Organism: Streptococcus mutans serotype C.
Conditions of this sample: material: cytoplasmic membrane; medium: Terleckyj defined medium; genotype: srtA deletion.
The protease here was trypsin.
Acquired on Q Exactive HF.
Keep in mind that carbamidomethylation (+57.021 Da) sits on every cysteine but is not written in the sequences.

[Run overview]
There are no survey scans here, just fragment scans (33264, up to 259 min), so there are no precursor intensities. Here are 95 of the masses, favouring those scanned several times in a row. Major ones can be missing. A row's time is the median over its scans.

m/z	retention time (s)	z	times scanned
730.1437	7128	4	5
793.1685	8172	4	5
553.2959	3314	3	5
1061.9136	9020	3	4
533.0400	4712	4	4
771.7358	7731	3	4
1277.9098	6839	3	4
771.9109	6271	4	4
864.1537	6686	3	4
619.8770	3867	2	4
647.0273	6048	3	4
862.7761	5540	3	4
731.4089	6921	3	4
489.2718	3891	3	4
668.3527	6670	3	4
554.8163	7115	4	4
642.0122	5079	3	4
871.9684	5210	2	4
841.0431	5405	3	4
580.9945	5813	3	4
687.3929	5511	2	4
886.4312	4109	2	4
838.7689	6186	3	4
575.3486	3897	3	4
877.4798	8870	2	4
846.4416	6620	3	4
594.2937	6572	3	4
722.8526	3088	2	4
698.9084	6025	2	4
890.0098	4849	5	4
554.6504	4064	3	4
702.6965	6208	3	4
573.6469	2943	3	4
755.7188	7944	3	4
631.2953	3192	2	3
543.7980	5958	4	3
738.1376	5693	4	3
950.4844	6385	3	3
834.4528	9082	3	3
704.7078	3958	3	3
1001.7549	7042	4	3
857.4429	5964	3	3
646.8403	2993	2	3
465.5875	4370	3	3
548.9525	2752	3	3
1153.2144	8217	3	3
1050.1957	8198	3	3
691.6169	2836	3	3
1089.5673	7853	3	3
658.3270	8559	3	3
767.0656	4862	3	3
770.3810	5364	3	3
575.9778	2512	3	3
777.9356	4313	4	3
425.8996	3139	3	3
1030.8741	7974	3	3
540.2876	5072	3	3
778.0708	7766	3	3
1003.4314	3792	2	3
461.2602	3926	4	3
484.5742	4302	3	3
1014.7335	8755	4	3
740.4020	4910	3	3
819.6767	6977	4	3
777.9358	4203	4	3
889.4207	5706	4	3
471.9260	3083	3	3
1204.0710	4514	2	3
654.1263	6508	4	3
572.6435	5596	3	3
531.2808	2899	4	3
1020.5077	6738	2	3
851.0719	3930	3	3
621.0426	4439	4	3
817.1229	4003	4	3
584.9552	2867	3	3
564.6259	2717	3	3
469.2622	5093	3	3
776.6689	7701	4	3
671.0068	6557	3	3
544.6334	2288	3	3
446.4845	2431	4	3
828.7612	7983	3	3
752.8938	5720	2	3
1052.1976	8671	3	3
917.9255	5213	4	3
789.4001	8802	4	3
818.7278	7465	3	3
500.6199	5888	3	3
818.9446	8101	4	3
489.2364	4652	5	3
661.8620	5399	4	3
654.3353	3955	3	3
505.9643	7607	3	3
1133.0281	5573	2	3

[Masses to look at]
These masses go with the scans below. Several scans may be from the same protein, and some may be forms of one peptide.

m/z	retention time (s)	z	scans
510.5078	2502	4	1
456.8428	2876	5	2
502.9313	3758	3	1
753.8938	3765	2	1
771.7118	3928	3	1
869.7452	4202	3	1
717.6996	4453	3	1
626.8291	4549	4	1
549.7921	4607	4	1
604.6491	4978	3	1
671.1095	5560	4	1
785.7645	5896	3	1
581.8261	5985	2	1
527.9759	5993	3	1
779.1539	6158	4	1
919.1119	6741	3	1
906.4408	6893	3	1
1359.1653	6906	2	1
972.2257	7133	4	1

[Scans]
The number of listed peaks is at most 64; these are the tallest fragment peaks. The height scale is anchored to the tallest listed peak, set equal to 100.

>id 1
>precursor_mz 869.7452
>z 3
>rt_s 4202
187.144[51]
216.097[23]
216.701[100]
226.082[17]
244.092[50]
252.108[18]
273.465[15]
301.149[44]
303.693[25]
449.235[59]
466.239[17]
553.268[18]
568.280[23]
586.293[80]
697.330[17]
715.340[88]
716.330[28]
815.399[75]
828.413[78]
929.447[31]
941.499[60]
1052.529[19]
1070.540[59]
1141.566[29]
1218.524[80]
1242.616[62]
Proposed peptide: TLNHSYVNSSDFTAELLEHTNSK
Confidence: 0.99
Protein: LTA synthase family protein (IGS65_003970, A0AAX1K4I7)
Identified fragments: y6 at 715.34, y5 at 586.29, b11 at 1218.52, y7 at 828.41, b7 at 815.40, y11 at 1242.62, y8 at 941.50, y4 at 449.24, y9 at 1070.54, a2 at 187.14, internal-VNS at 301.15, b8 at 929.45, y10 at 1141.57, b6 at 716.33, internal-TN at 216.10, y5-H2O at 568.28, y9-H2O at 1052.53, b5 at 553.27, internal-NH at 252.11, y6-H2O at 697.33, b4 at 466.24

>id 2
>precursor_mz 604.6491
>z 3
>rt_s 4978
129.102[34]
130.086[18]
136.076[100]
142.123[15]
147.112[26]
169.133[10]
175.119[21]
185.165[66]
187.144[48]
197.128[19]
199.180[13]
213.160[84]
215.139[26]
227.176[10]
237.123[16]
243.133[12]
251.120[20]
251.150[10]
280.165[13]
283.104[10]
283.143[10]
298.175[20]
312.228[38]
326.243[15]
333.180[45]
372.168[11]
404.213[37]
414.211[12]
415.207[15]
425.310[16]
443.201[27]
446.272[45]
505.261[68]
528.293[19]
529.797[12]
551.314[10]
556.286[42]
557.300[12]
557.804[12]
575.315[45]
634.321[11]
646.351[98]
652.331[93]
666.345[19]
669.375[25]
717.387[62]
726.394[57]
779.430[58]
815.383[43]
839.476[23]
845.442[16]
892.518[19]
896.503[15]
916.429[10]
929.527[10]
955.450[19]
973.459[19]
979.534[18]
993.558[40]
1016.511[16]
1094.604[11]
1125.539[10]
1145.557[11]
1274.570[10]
Proposed peptide: AAYHLLGLGTYFTAGEK
Confidence: 0.99
Protein: Ribosome-binding ATPase YchF (ychF, A0AAX1K1Y5)
Identified fragments: imm Y at 136.08, y6 at 652.33, y5 at 505.26, b7 at 726.39, y3 at 333.18, y7 at 815.38, b5 at 556.29, y4 at 404.21, y1-H2O at 129.10, b4 at 443.20, y1 at 147.11, b6 at 669.38, b8 at 839.48, a5 at 528.29, y9-H2O at 955.45, y9 at 973.46, b10-H2O at 979.53, y1-NH3 at 130.09, b9 at 896.50, a4 at 415.21, internal-YHL at 414.21, y6-H2O at 634.32, internal-AYH at 372.17, y8 at 916.43, y11-H2O at 1125.54
Further peaks fit a co-eluting peptide: VLVILEEGNQAAELSAR/3 at m/z 604.67, with y1 at 175.12, b2 at 213.16, b3 at 312.23, b4 at 425.31, y4 at 446.27, y5 at 575.32, y6 at 646.35, y7 at 717.39, y8 at 845.44, y10 at 1016.51, y11 at 1145.56

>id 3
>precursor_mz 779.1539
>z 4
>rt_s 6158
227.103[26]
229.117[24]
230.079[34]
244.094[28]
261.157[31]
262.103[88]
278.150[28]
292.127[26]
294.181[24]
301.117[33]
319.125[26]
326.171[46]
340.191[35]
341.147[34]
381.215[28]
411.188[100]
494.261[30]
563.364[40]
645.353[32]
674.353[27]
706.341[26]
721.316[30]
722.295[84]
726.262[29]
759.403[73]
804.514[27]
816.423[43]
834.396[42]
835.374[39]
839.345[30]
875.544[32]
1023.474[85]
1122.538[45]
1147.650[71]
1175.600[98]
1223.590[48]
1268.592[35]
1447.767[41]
Proposed peptide: AKHLIQLANDAGGLDNITVALIHAESEGDQ
Confidence: 0.90
Protein: protein-serine/threonine phosphatase (IGS65_005505, A0AAX1K4X2)
Identified fragments: y2 at 262.10, b15++ at 759.40, b16++ at 816.42, b5 at 563.36, y12 at 1268.59, y3-H2O at 301.12, b8 at 875.54, b13++ at 645.35, y2-H2O at 244.09, b7 at 804.51, y3 at 319.13

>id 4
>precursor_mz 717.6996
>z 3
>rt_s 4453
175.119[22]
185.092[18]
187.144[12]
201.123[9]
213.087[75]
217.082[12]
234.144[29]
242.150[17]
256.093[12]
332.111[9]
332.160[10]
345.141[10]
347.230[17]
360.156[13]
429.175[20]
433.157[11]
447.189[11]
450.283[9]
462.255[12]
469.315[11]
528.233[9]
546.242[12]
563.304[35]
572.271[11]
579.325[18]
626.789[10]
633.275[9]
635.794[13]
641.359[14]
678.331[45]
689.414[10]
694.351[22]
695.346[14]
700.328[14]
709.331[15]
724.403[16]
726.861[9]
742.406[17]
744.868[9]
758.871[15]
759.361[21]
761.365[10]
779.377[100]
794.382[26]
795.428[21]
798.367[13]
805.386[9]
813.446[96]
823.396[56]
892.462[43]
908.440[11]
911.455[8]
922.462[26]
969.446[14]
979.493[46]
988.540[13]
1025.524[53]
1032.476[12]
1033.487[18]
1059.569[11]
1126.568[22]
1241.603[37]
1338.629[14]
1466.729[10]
Proposed peptide: KLQVGDTAPDFSLTDTDLSK
Confidence: 0.99
Protein: Thiol peroxidase (tpx, Q8DUK3)
Identified fragments: y7 at 779.38, b8 at 813.45, internal-PD at 213.09, b10 at 1025.52, y9 at 979.49, y6 at 678.33, y8 at 892.46, y11 at 1241.60, y5 at 563.30, y2 at 234.14, y10 at 1126.57, b8-H2O at 795.43, internal-PD-CO at 185.09, b7 at 742.41, y3 at 347.23, internal-LQ at 242.15, b7-H2O at 724.40, y12 at 1338.63, b6 at 641.36, internal-PDF at 360.16, internal-DT at 217.08, y4 at 462.26, internal-PDFS at 447.19, b4 at 469.32, internal-TDTD at 433.16, internal-GDTA at 345.14, y7-H2O at 761.37, internal-DTD at 332.11, internal-SL at 201.12
Further peaks fit a co-eluting peptide: VREM(ox)TLNDGHTFVALDQVEDEFKR/4 at m/z 717.10, with y1 at 175.12, y3 at 450.28, y4 at 579.33, y5 at 694.35, y6 at 823.40, y7 at 922.46, b9 at 1032.48

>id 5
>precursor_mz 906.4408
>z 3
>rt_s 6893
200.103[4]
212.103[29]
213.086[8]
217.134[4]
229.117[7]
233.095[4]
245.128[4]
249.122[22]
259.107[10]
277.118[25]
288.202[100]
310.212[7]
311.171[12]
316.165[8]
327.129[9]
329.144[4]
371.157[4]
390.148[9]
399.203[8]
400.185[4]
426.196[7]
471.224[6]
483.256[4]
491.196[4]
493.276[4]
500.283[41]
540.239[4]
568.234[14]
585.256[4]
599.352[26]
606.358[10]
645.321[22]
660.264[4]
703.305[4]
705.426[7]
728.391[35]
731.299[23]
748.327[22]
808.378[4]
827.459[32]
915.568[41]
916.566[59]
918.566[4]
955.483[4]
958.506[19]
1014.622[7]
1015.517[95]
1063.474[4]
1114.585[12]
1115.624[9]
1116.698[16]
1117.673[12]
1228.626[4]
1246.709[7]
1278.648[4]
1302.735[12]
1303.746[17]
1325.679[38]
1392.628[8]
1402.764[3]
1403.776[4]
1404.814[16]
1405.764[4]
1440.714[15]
Proposed peptide: AGAEAANYPFATIDPNVGMVEVPDIR
Confidence: 0.90
Protein: a variant or close relative of Ribosome-binding ATPase YchF (ychF, A0AAX1K1Y5)
Identified fragments: y2 at 288.20, y9 at 1015.52, y4 at 500.28, y12 at 1325.68, y6 at 728.39, y7 at 827.46, internal-PN at 212.10, y5 at 599.35, b8-NH3 at 731.30, b8 at 748.33, internal-PFATID at 645.32, y8 at 958.51, y13 at 1440.71, b7-NH3 at 568.23, y10 at 1114.59, internal-PNV at 311.17, internal-DPN at 327.13, internal-PFA at 316.17, b14 at 1392.63, internal-DP at 213.09, internal-DPNV at 426.20, internal-ID at 229.12, b6 at 471.22, internal-PF-CO at 217.13, b11 at 1063.47, b4 at 329.14, y11 at 1228.63, y4-NH3 at 483.26, b5 at 400.19, internal-PF at 245.13, b3 at 200.10, b7 at 585.26

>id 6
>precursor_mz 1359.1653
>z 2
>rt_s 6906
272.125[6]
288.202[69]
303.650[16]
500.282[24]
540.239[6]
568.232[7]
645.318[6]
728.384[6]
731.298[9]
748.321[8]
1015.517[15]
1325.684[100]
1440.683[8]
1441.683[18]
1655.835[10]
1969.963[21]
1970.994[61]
The same neutral mass as scan 5, in a different charge state and at about the same time. The peaks in common include scan 5's b8, y2, y4, y6, y9 and y12.
Proposed peptide: AGAEAANYPFATIDPNVGMVEVPDIR
Confidence: 0.60
Lower-ranked matches: something unlisted, 0.40
Protein: a variant or close relative of Ribosome-binding ATPase YchF (ychF, A0AAX1K1Y5), if the peptide is right
Identified fragments: y12 at 1325.68, y2 at 288.20, y4 at 500.28, y9 at 1015.52, b8-NH3 at 731.30, b8 at 748.32, b7-NH3 at 568.23, internal-PFATID at 645.32, y6 at 728.38

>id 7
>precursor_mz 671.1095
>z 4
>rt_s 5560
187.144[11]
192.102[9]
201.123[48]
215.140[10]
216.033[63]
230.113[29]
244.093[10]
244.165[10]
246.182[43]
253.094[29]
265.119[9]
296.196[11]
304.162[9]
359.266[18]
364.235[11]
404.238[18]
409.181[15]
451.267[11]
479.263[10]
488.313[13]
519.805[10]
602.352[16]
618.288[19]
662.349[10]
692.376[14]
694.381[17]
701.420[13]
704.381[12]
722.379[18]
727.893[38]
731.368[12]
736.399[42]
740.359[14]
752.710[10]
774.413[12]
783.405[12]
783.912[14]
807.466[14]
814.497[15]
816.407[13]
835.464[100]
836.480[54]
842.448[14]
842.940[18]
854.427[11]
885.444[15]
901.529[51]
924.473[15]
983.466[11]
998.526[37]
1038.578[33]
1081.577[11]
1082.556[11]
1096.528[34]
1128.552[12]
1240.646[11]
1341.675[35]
Proposed peptide: ISLIHDGVYTQLTSDHSLVNELVK
Confidence: 0.99
Protein: protein-serine/threonine phosphatase (IGS65_005505, A0AAX1K4X2)
Identified fragments: b8 at 835.46, y8 at 901.53, b2 at 201.12, y2 at 246.18, b7 at 736.40, y13++ at 727.89, b9 at 998.53, y12 at 1341.68, y9 at 1038.58, internal-TQ at 230.11, internal-HD at 253.09, y3 at 359.27, y5 at 602.35, internal-HDGV at 409.18, y7 at 814.50, y15++ at 842.45, y14-NH3++ M+1 at 783.91, a8 at 807.47, y6 at 701.42, y4 at 488.31, y14-NH3++ at 783.41, internal-LT-CO at 187.14, b3-H2O at 296.20, b10-H2O at 1081.58, y11 at 1240.65, y8++ at 451.27, internal-LIH at 364.24, internal-LIHD at 479.26, b12-NH3++ at 662.35, internal-LT at 215.14, internal-NE at 244.09, y9++ at 519.81, internal-YT at 265.12

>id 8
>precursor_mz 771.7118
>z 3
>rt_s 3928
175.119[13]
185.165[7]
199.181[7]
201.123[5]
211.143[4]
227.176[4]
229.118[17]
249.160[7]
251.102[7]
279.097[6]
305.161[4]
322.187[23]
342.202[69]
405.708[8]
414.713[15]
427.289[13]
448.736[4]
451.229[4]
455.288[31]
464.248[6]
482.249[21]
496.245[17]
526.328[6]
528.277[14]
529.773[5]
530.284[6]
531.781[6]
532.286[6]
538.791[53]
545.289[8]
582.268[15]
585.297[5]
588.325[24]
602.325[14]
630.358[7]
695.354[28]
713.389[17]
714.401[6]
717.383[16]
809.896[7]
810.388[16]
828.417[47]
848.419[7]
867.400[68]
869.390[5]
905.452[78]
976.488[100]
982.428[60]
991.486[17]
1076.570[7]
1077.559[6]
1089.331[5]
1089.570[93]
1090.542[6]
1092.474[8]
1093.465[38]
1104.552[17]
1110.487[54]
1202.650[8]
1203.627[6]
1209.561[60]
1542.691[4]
Proposed peptide: LREEGKDYIVQDGDIMEFR
Confidence: 0.99
Protein: Ribosome-binding ATPase YchF (ychF, A0AAX1K1Y5)
Identified fragments: y7 at 867.40, y10 at 1209.56, y8 at 982.43, y9 at 1110.49, b7 at 828.42, y9-NH3 at 1093.47, y5 at 695.35, y2 at 322.19, b8 at 991.49, b6 at 713.39, internal-DI at 229.12, b8++ at 496.25, y6 at 810.39, b7++ at 414.71, y4 at 582.27, b10++ at 602.33, b4 at 528.28, y1 at 175.12, b7-H2O++ at 405.71, y9-H2O at 1092.47, internal-DY-CO at 251.10, b14++ at 809.90, internal-DY at 279.10, b10 at 1203.63, internal-DI-CO at 201.12, b5 at 585.30, y2-NH3 at 305.16, y3 at 451.23

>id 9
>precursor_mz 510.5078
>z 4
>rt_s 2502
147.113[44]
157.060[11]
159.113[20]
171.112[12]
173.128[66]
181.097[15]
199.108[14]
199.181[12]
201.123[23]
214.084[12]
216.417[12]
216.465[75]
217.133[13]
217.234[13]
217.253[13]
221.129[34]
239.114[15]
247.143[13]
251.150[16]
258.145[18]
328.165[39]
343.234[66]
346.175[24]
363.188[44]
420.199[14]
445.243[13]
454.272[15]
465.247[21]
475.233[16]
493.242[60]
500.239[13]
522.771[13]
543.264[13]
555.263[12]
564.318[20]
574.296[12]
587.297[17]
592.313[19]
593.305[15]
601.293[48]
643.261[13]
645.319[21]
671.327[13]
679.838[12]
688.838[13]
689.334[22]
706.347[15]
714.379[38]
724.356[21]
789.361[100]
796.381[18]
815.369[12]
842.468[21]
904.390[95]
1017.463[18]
Proposed peptide: FPTFVASSGTSDKITHSEK
Confidence: 0.99
Protein: LTA synthase family protein (IGS65_003970, A0AAX1K4I7)
Identified fragments: internal-KIT at 343.23, b4 at 493.24, y5 at 601.29, y1 at 147.11, y3 at 363.19, b3-H2O at 328.17, y6 at 714.38, b3 at 346.18, y7 at 842.47, y12++ at 645.32, y14++ at 724.36, a4 at 465.25, a5 at 564.32, b5 at 592.31, y2-H2O at 258.15, b4-H2O at 475.23, internal-PTFV at 445.24, y9++ at 522.77, a2 at 217.13, y4 at 500.24, y13++ at 688.84, y13-H2O++ at 679.84, b5-H2O at 574.30

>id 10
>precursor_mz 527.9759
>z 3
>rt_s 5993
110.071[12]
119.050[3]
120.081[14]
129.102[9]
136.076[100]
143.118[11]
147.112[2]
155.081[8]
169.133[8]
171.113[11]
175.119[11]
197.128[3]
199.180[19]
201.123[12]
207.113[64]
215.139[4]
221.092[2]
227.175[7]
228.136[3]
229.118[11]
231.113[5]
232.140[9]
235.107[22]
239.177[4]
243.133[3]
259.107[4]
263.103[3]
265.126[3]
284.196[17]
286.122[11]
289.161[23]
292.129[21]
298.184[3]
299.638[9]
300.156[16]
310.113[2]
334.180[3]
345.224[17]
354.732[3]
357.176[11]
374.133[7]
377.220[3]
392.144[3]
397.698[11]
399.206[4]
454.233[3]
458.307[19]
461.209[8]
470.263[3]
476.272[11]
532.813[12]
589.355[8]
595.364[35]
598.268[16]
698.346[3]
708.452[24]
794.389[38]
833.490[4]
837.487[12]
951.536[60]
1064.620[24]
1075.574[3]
Proposed peptide: AYGLLINELHLLGR
Confidence: 0.99
Protein: Thiol peroxidase (tpx, Q8DUK3)
Identified fragments: imm Y at 136.08, a2 at 207.11, y8 at 951.54, y5 at 595.36, y6 at 708.45, y9 at 1064.62, b2 at 235.11, b3 at 292.13, internal-LL-CO at 199.18, y4 at 458.31, internal-GLL at 284.20, y3 at 345.22, imm H at 110.07, y9++ at 532.81, y7 at 837.49, internal-GL-CO at 143.12, internal-GL at 171.11, y1 at 175.12, y8++ at 476.27, internal-INE at 357.18, y2 at 232.14, y10++ at 589.36, internal-LL at 227.18, internal-EL-CO at 215.14, y5++ at 298.18, internal-EL at 243.13, internal-IN at 228.14, y6++ at 354.73, internal-LINE at 470.26, internal-YG at 221.09
Further peaks fit a co-eluting peptide: IDAIPGMIEFDIPVHGDNR/4 at m/z 528.02, with b2 at 229.12, y2 at 289.16, b3 at 300.16, y4 at 461.21, y5 at 598.27, y7 at 794.39

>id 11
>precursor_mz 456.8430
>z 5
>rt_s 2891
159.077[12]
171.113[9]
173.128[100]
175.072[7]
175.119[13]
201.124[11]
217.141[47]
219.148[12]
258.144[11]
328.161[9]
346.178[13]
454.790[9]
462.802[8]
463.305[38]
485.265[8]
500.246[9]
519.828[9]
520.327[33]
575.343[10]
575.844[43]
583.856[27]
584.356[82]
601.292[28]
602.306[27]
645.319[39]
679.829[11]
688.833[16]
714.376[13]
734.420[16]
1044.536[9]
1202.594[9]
Compared with scan 9, this peptide measures about 241.18 Da heavier. Shared peaks include scan 9's y4, y5, y6, y12++ and y13++. Moved by the same mass: that scan's b4 to 734.42 (b6 here).
Proposed peptide: LKFPTFVASSGTSDKITHSEK
Confidence: 0.90
Protein: LTA synthase family protein (IGS65_003970, A0AAX1K4I7)
Identified fragments: y12++ at 645.32, y5 at 601.29, y13++ at 688.83, b6 at 734.42, y6 at 714.38, y2-H2O at 258.14, y13-H2O++ at 679.83, y9 at 1044.54, y11 at 1202.59, y4 at 500.25

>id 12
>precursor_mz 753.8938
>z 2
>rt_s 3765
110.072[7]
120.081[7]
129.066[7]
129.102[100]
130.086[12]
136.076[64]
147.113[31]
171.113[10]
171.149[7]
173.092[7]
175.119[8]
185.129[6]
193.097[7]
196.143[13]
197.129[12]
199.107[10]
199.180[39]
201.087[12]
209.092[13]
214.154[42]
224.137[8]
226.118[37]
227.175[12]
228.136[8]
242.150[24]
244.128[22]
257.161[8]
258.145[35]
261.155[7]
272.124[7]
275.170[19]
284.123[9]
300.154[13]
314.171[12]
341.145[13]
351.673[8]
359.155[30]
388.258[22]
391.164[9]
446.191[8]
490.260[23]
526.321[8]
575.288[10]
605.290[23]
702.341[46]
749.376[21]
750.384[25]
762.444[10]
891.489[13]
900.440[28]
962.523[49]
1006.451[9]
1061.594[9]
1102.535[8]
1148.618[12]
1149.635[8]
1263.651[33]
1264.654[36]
Proposed peptide: DKDSVAEFNILQK
Confidence: 0.99
Protein: Ribosome-binding ATPase YchF (ychF, A0AAX1K1Y5)
Identified fragments: y1-H2O at 129.10, y8 at 962.52, b2-H2O at 226.12, y11 M+1 at 1264.65, y2-NH3 at 258.15, y11 at 1263.65, y1 at 147.11, b3 at 359.16, b2 at 244.13, y3 at 388.26, y2 at 275.17, internal-VAE at 300.15, b3-H2O at 341.15, y7 at 891.49, y10 at 1148.62, y1-NH3 at 130.09, y6 at 762.44, y9 at 1061.59, b9 at 1006.45, y2-H2O at 257.16, b4 at 446.19, imm F at 120.08

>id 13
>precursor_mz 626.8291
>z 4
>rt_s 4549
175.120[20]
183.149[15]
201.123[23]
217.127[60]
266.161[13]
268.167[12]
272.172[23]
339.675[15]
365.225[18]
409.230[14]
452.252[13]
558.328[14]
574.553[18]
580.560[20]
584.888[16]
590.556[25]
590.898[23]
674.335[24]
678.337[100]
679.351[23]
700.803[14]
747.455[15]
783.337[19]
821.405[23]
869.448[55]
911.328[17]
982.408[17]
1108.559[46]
Proposed peptide: HKVTVVFYGDHLPGLYPESAFK
Confidence: 0.60
Lower-ranked matches: something unlisted, 0.40
Protein: LTA synthase family protein (IGS65_003970, A0AAX1K4I7), if the peptide is right
Identified fragments: y6 at 678.34, y10 at 1108.56, b3 at 365.23, y6++ at 339.68, y4 at 452.25, b2 at 266.16

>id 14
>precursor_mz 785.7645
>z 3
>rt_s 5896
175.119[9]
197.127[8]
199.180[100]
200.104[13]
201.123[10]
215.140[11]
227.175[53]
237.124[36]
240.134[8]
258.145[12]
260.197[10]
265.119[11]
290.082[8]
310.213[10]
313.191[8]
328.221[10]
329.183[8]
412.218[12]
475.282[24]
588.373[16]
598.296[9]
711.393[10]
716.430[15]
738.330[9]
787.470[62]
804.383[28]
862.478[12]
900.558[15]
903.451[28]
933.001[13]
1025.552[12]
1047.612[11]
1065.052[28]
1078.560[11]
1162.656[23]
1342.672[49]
Proposed peptide: LLTYTDKETKDFLAQLSQLK
Confidence: 0.99
Protein: LTA synthase family protein (IGS65_003970, A0AAX1K4I7)
Identified fragments: a2 at 199.18, y7 at 787.47, b2 at 227.18, internal-TY-CO at 237.12, y18++ at 1065.05, y4 at 475.28, y10 at 1162.66, y5 at 588.37, y6 at 716.43, y8 at 900.56, internal-AQ at 200.10, y16++ at 933.00, internal-KE at 258.15, y9 at 1047.61, internal-TY at 265.12, internal-LT at 215.14, y2 at 260.20, internal-LS at 201.12, b3 at 328.22, b3-H2O at 310.21, internal-KE-H2O at 240.13, internal-QLS at 329.18, internal-LT-H2O at 197.13

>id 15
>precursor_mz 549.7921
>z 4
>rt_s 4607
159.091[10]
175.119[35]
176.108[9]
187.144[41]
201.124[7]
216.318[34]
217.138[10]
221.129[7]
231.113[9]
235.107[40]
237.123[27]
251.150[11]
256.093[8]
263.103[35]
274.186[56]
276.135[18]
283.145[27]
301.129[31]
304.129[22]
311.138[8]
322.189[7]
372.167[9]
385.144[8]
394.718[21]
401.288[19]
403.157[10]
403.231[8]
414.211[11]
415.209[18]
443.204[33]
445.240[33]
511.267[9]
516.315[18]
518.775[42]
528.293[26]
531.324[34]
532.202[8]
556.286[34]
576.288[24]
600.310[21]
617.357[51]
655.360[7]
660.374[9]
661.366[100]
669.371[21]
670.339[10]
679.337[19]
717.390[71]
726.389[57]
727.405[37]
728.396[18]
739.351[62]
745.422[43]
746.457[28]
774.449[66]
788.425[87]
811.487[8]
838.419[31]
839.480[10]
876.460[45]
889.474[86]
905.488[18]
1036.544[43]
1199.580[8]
Relative to scan 2, this peptide measures about 384.21 Da heavier. Recurring here: scan 2's b4, b5, b6, b7 and b8. Shifted by that mass: that scan's y1 to 531.32 (y4 here), y3 to 717.39 (y6 here), y4 to 788.43 (y7 here), y5 to 889.47 (y8 here), y6 to 1036.54 (y9 here).
Proposed peptide: AAYHLLGLGTYFTAGEKEVR
Confidence: 0.99
Protein: Ribosome-binding ATPase YchF (ychF, A0AAX1K1Y5)
Identified fragments: y7 at 788.43, y8 at 889.47, y6 at 717.39, b7 at 726.39, y2 at 274.19, y9 at 1036.54, y9++ at 518.78, internal-AY at 235.11, y1 at 175.12, b5 at 556.29, y4 at 531.32, y8++ at 445.24, b4 at 443.20, internal-YH at 301.13, internal-YF-CO at 283.15, a5 at 528.29, b6 at 669.37, y10++ at 600.31, y7++ at 394.72, y12++ at 679.34, a4 at 415.21, internal-YHL at 414.21, internal-HL at 251.15, b8 at 839.48, y12-H2O++ at 670.34, internal-AYH at 372.17, y5 at 660.37, internal-YF at 311.14, a8 at 811.49, y3 at 403.23
Further peaks fit a co-eluting peptide: RYVELIMQTDIIR/3 at m/z 550.64, with y3 at 401.29, y4 at 516.32, y5 at 617.36, b5 at 661.37, y6 at 745.42, b6 at 774.45, y7 at 876.46, b7 at 905.49

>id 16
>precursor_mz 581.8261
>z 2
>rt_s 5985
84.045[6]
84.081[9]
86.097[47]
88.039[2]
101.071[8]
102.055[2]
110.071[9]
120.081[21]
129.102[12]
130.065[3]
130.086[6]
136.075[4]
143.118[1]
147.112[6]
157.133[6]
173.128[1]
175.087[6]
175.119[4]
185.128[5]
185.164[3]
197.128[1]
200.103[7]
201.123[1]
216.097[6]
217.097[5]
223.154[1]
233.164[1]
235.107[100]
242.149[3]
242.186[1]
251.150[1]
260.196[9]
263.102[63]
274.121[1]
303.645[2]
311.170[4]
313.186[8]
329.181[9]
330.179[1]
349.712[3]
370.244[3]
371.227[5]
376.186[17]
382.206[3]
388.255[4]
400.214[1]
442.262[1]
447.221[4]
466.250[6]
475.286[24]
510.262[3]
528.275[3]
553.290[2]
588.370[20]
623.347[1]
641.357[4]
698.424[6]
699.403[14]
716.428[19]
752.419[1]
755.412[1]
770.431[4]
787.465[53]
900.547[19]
Relative to scan 14, the neutral mass is about 1192.63 Da lighter. Shared peaks include that scan's y2, y4, y5, y6, y7 and y8.
Proposed peptide: DFLAQLSQLK
Confidence: 0.99
Protein: LTA synthase family protein (IGS65_003970, A0AAX1K4I7)
Identified fragments: a2 at 235.11, b2 at 263.10, y7 at 787.47, imm L/I at 86.10, y4 at 475.29, imm F at 120.08, y5 at 588.37, y6 at 716.43, y8 at 900.55, b3 at 376.19, y6-NH3 at 699.40, y1-H2O at 129.10, imm K-NH3 at 84.08, y2 at 260.20, internal-QLS at 329.18, imm Q at 101.07, internal-LAQ at 313.19, internal-AQ at 200.10, imm Q-NH3 at 84.05, y1-NH3 at 130.09, y1 at 147.11, y6-H2O at 698.42, internal-LA-CO at 157.13, internal-SQ at 216.10, y3-NH3 at 371.23, internal-LA at 185.13, y7-NH3 at 770.43, internal-QLS-H2O at 311.17, y3 at 388.26, b4 at 447.22, internal-QL at 242.15, y3-H2O at 370.24, y6-H2O++ at 349.71, a1 at 88.04, y2-H2O at 242.19, y8-NH3++ at 442.26, internal-LS at 201.12, internal-LS-CO at 173.13

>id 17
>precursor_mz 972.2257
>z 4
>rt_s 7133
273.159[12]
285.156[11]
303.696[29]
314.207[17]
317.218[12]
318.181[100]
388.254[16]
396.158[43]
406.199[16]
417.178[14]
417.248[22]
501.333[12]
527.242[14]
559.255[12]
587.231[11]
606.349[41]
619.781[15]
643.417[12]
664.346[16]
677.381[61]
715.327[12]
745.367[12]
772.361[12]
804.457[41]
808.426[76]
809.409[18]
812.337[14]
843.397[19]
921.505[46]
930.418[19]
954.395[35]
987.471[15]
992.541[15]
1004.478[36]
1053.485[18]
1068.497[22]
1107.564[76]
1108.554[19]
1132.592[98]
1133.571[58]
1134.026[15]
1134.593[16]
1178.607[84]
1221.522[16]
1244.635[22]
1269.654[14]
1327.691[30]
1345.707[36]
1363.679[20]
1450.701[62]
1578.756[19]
Proposed peptide: AVFVLDEDNKITYLEYLDEMTNHPNYDAALAAVK
Confidence: 0.90
Protein: Thiol peroxidase (tpx, Q8DUK3)
Identified fragments: b3 at 318.18, y11 at 1132.59, y9 at 921.51, b12 at 1345.71, b12-H2O at 1327.69, y19++ at 1068.50, b4 at 417.25, b11 at 1244.64, y17++ at 930.42, b12-H2O++ at 664.35, internal-YLE at 406.20, y4 at 388.25, y12 at 1269.65, y5 at 501.33, y7 at 643.42, y3 at 317.22
Further peaks fit a co-eluting peptide: M(ox)TFPGFDAAVNAVQSGQADALMAGTTVTK/3 at m/z 972.47, with b3 at 396.16, y7 at 677.38, y8 at 808.43, b9 at 954.40, y10 at 992.54, y11 at 1107.56, y12 at 1178.61, y14 at 1363.68

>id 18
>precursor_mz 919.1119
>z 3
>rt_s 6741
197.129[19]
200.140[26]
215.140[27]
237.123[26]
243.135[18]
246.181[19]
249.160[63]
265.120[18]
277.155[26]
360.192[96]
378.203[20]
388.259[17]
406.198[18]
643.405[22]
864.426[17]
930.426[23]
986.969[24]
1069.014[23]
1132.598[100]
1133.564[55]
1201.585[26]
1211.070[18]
Compared with scan 17, this peptide measures about 1130.56 Da lighter. Recurring here: that scan's y4, y7, y11 and y17++. Shifted by that mass: that scan's b12 to 215.14 (b2 here).
Proposed peptide: ITYLEYLDEMTNHPNYDAALAAVK
Confidence: 0.90
Protein: Thiol peroxidase (tpx, Q8DUK3)
Identified fragments: y11 at 1132.60, b3-H2O at 360.19, internal-YL-CO at 249.16, b2 at 215.14, internal-YL at 277.16, internal-TY-CO at 237.12, y18++ at 986.97, y17++ at 930.43, y7 at 643.41, b3 at 378.20, y2 at 246.18, b2-H2O at 197.13, b21-H2O++ at 1211.07, internal-TY at 265.12, internal-LE at 243.14, internal-YLE at 406.20, y4 at 388.26

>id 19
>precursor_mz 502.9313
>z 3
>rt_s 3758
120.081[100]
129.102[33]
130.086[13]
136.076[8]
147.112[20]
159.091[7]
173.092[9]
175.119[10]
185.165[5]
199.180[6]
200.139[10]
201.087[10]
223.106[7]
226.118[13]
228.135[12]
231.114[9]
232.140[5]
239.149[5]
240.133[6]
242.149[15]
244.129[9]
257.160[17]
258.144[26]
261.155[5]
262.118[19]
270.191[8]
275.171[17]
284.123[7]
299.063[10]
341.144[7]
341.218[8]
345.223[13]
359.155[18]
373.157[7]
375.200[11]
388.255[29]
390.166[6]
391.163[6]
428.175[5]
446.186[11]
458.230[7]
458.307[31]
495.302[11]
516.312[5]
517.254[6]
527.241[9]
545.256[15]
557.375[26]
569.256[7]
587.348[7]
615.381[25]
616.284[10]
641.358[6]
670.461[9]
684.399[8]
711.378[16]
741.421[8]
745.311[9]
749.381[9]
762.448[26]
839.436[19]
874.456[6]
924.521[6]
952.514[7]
The same neutral mass as scan 12, at another charge and at about the same time. Recurring here: scan 12's b2, b3, b4, y1, y2, y3 and y6.
Proposed peptide: DKDSVAEFNILQK
Confidence: 0.99
Protein: Ribosome-binding ATPase YchF (ychF, A0AAX1K1Y5)
Identified fragments: imm F at 120.08, y1-H2O at 129.10, y3 at 388.26, y2-NH3 at 258.14, y6 at 762.45, y5 at 615.38, y1 at 147.11, internal-FN at 262.12, b3 at 359.16, y2 at 275.17, y2-H2O at 257.16, internal-LQ at 242.15, b5 at 545.26, y1-NH3 at 130.09, b2-H2O at 226.12, internal-NI at 228.14, internal-FNI at 375.20, b4 at 446.19, internal-NI-CO at 200.14, internal-AE at 201.09, internal-AE-CO at 173.09, b5-H2O at 527.24, b2 at 244.13, internal-NIL at 341.22, b3-H2O at 341.14, internal-EFN at 391.16, b4-H2O at 428.18
Further peaks fit a co-eluting peptide: RLPQTDQLVLLGR/3 at m/z 503.63, with y1 at 175.12, y2 at 232.14, b2 at 270.19, y3 at 345.22, y4 at 458.31, b4 at 495.30, y5 at 557.38, y6 at 670.46, b6 at 711.38, b7 at 839.44, b8 at 952.51

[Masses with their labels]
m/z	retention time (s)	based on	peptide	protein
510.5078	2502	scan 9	FPTFVASSGTSDKITHSEK	LTA synthase family protein (A0AAX1K4I7)
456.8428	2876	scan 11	LKFPTFVASSGTSDKITHSEK	LTA synthase family protein (A0AAX1K4I7)
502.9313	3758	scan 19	DKDSVAEFNILQK	ychF
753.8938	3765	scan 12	DKDSVAEFNILQK	ychF
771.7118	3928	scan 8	LREEGKDYIVQDGDIMEFR	ychF
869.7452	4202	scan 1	TLNHSYVNSSDFTAELLEHTNSK	LTA synthase family protein (A0AAX1K4I7)
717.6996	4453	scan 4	KLQVGDTAPDFSLTDTDLSK	tpx
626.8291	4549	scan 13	HKVTVVFYGDHLPGLYPESAFK (uncertain)	LTA synthase family protein (A0AAX1K4I7), if the peptide is right
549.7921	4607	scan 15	AAYHLLGLGTYFTAGEKEVR	ychF
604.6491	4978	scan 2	AAYHLLGLGTYFTAGEK	ychF
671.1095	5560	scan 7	ISLIHDGVYTQLTSDHSLVNELVK	protein-serine/threonine phosphatase (A0AAX1K4X2)
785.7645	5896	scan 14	LLTYTDKETKDFLAQLSQLK	LTA synthase family protein (A0AAX1K4I7)
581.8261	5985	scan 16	DFLAQLSQLK	LTA synthase family protein (A0AAX1K4I7)
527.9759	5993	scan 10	AYGLLINELHLLGR	tpx
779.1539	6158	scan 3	AKHLIQLANDAGGLDNITVALIHAESEGDQ	protein-serine/threonine phosphatase (A0AAX1K4X2)
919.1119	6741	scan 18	ITYLEYLDEMTNHPNYDAALAAVK	tpx
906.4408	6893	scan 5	AGAEAANYPFATIDPNVGMVEVPDIR	a variant or close relative of ychF
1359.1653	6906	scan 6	AGAEAANYPFATIDPNVGMVEVPDIR (uncertain)	a variant or close relative of ychF, if the peptide is right
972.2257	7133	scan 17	AVFVLDEDNKITYLEYLDEMTNHPNYDAALAAVK	tpx

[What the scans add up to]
- Scans 1, 9, 11, 14 and 16: 5 peptides of LTA synthase family protein (IGS65_003970, A0AAX1K4I7). These scans cover residues 619-639, 705-724 and 767-789 of its 846 residues. Scan 13 may belong here too.
- Scans 2, 5, 8, 12, 15 and 19: 5 peptides of Ribosome-binding ATPase YchF (ychF, A0AAX1K1Y5) or of its close relatives. Scan 6 may belong here too.
- Scans 3 and 7: 2 peptides of protein-serine/threonine phosphatase (IGS65_005505, A0AAX1K4X2). These scans cover residues 121-144 and 218-247 of its 247 residues.
- Scans 4, 10, 17 and 18: 4 peptides of Thiol peroxidase (tpx, Q8DUK3). These scans cover residues 15-34 and 114-161 of its 161 residues.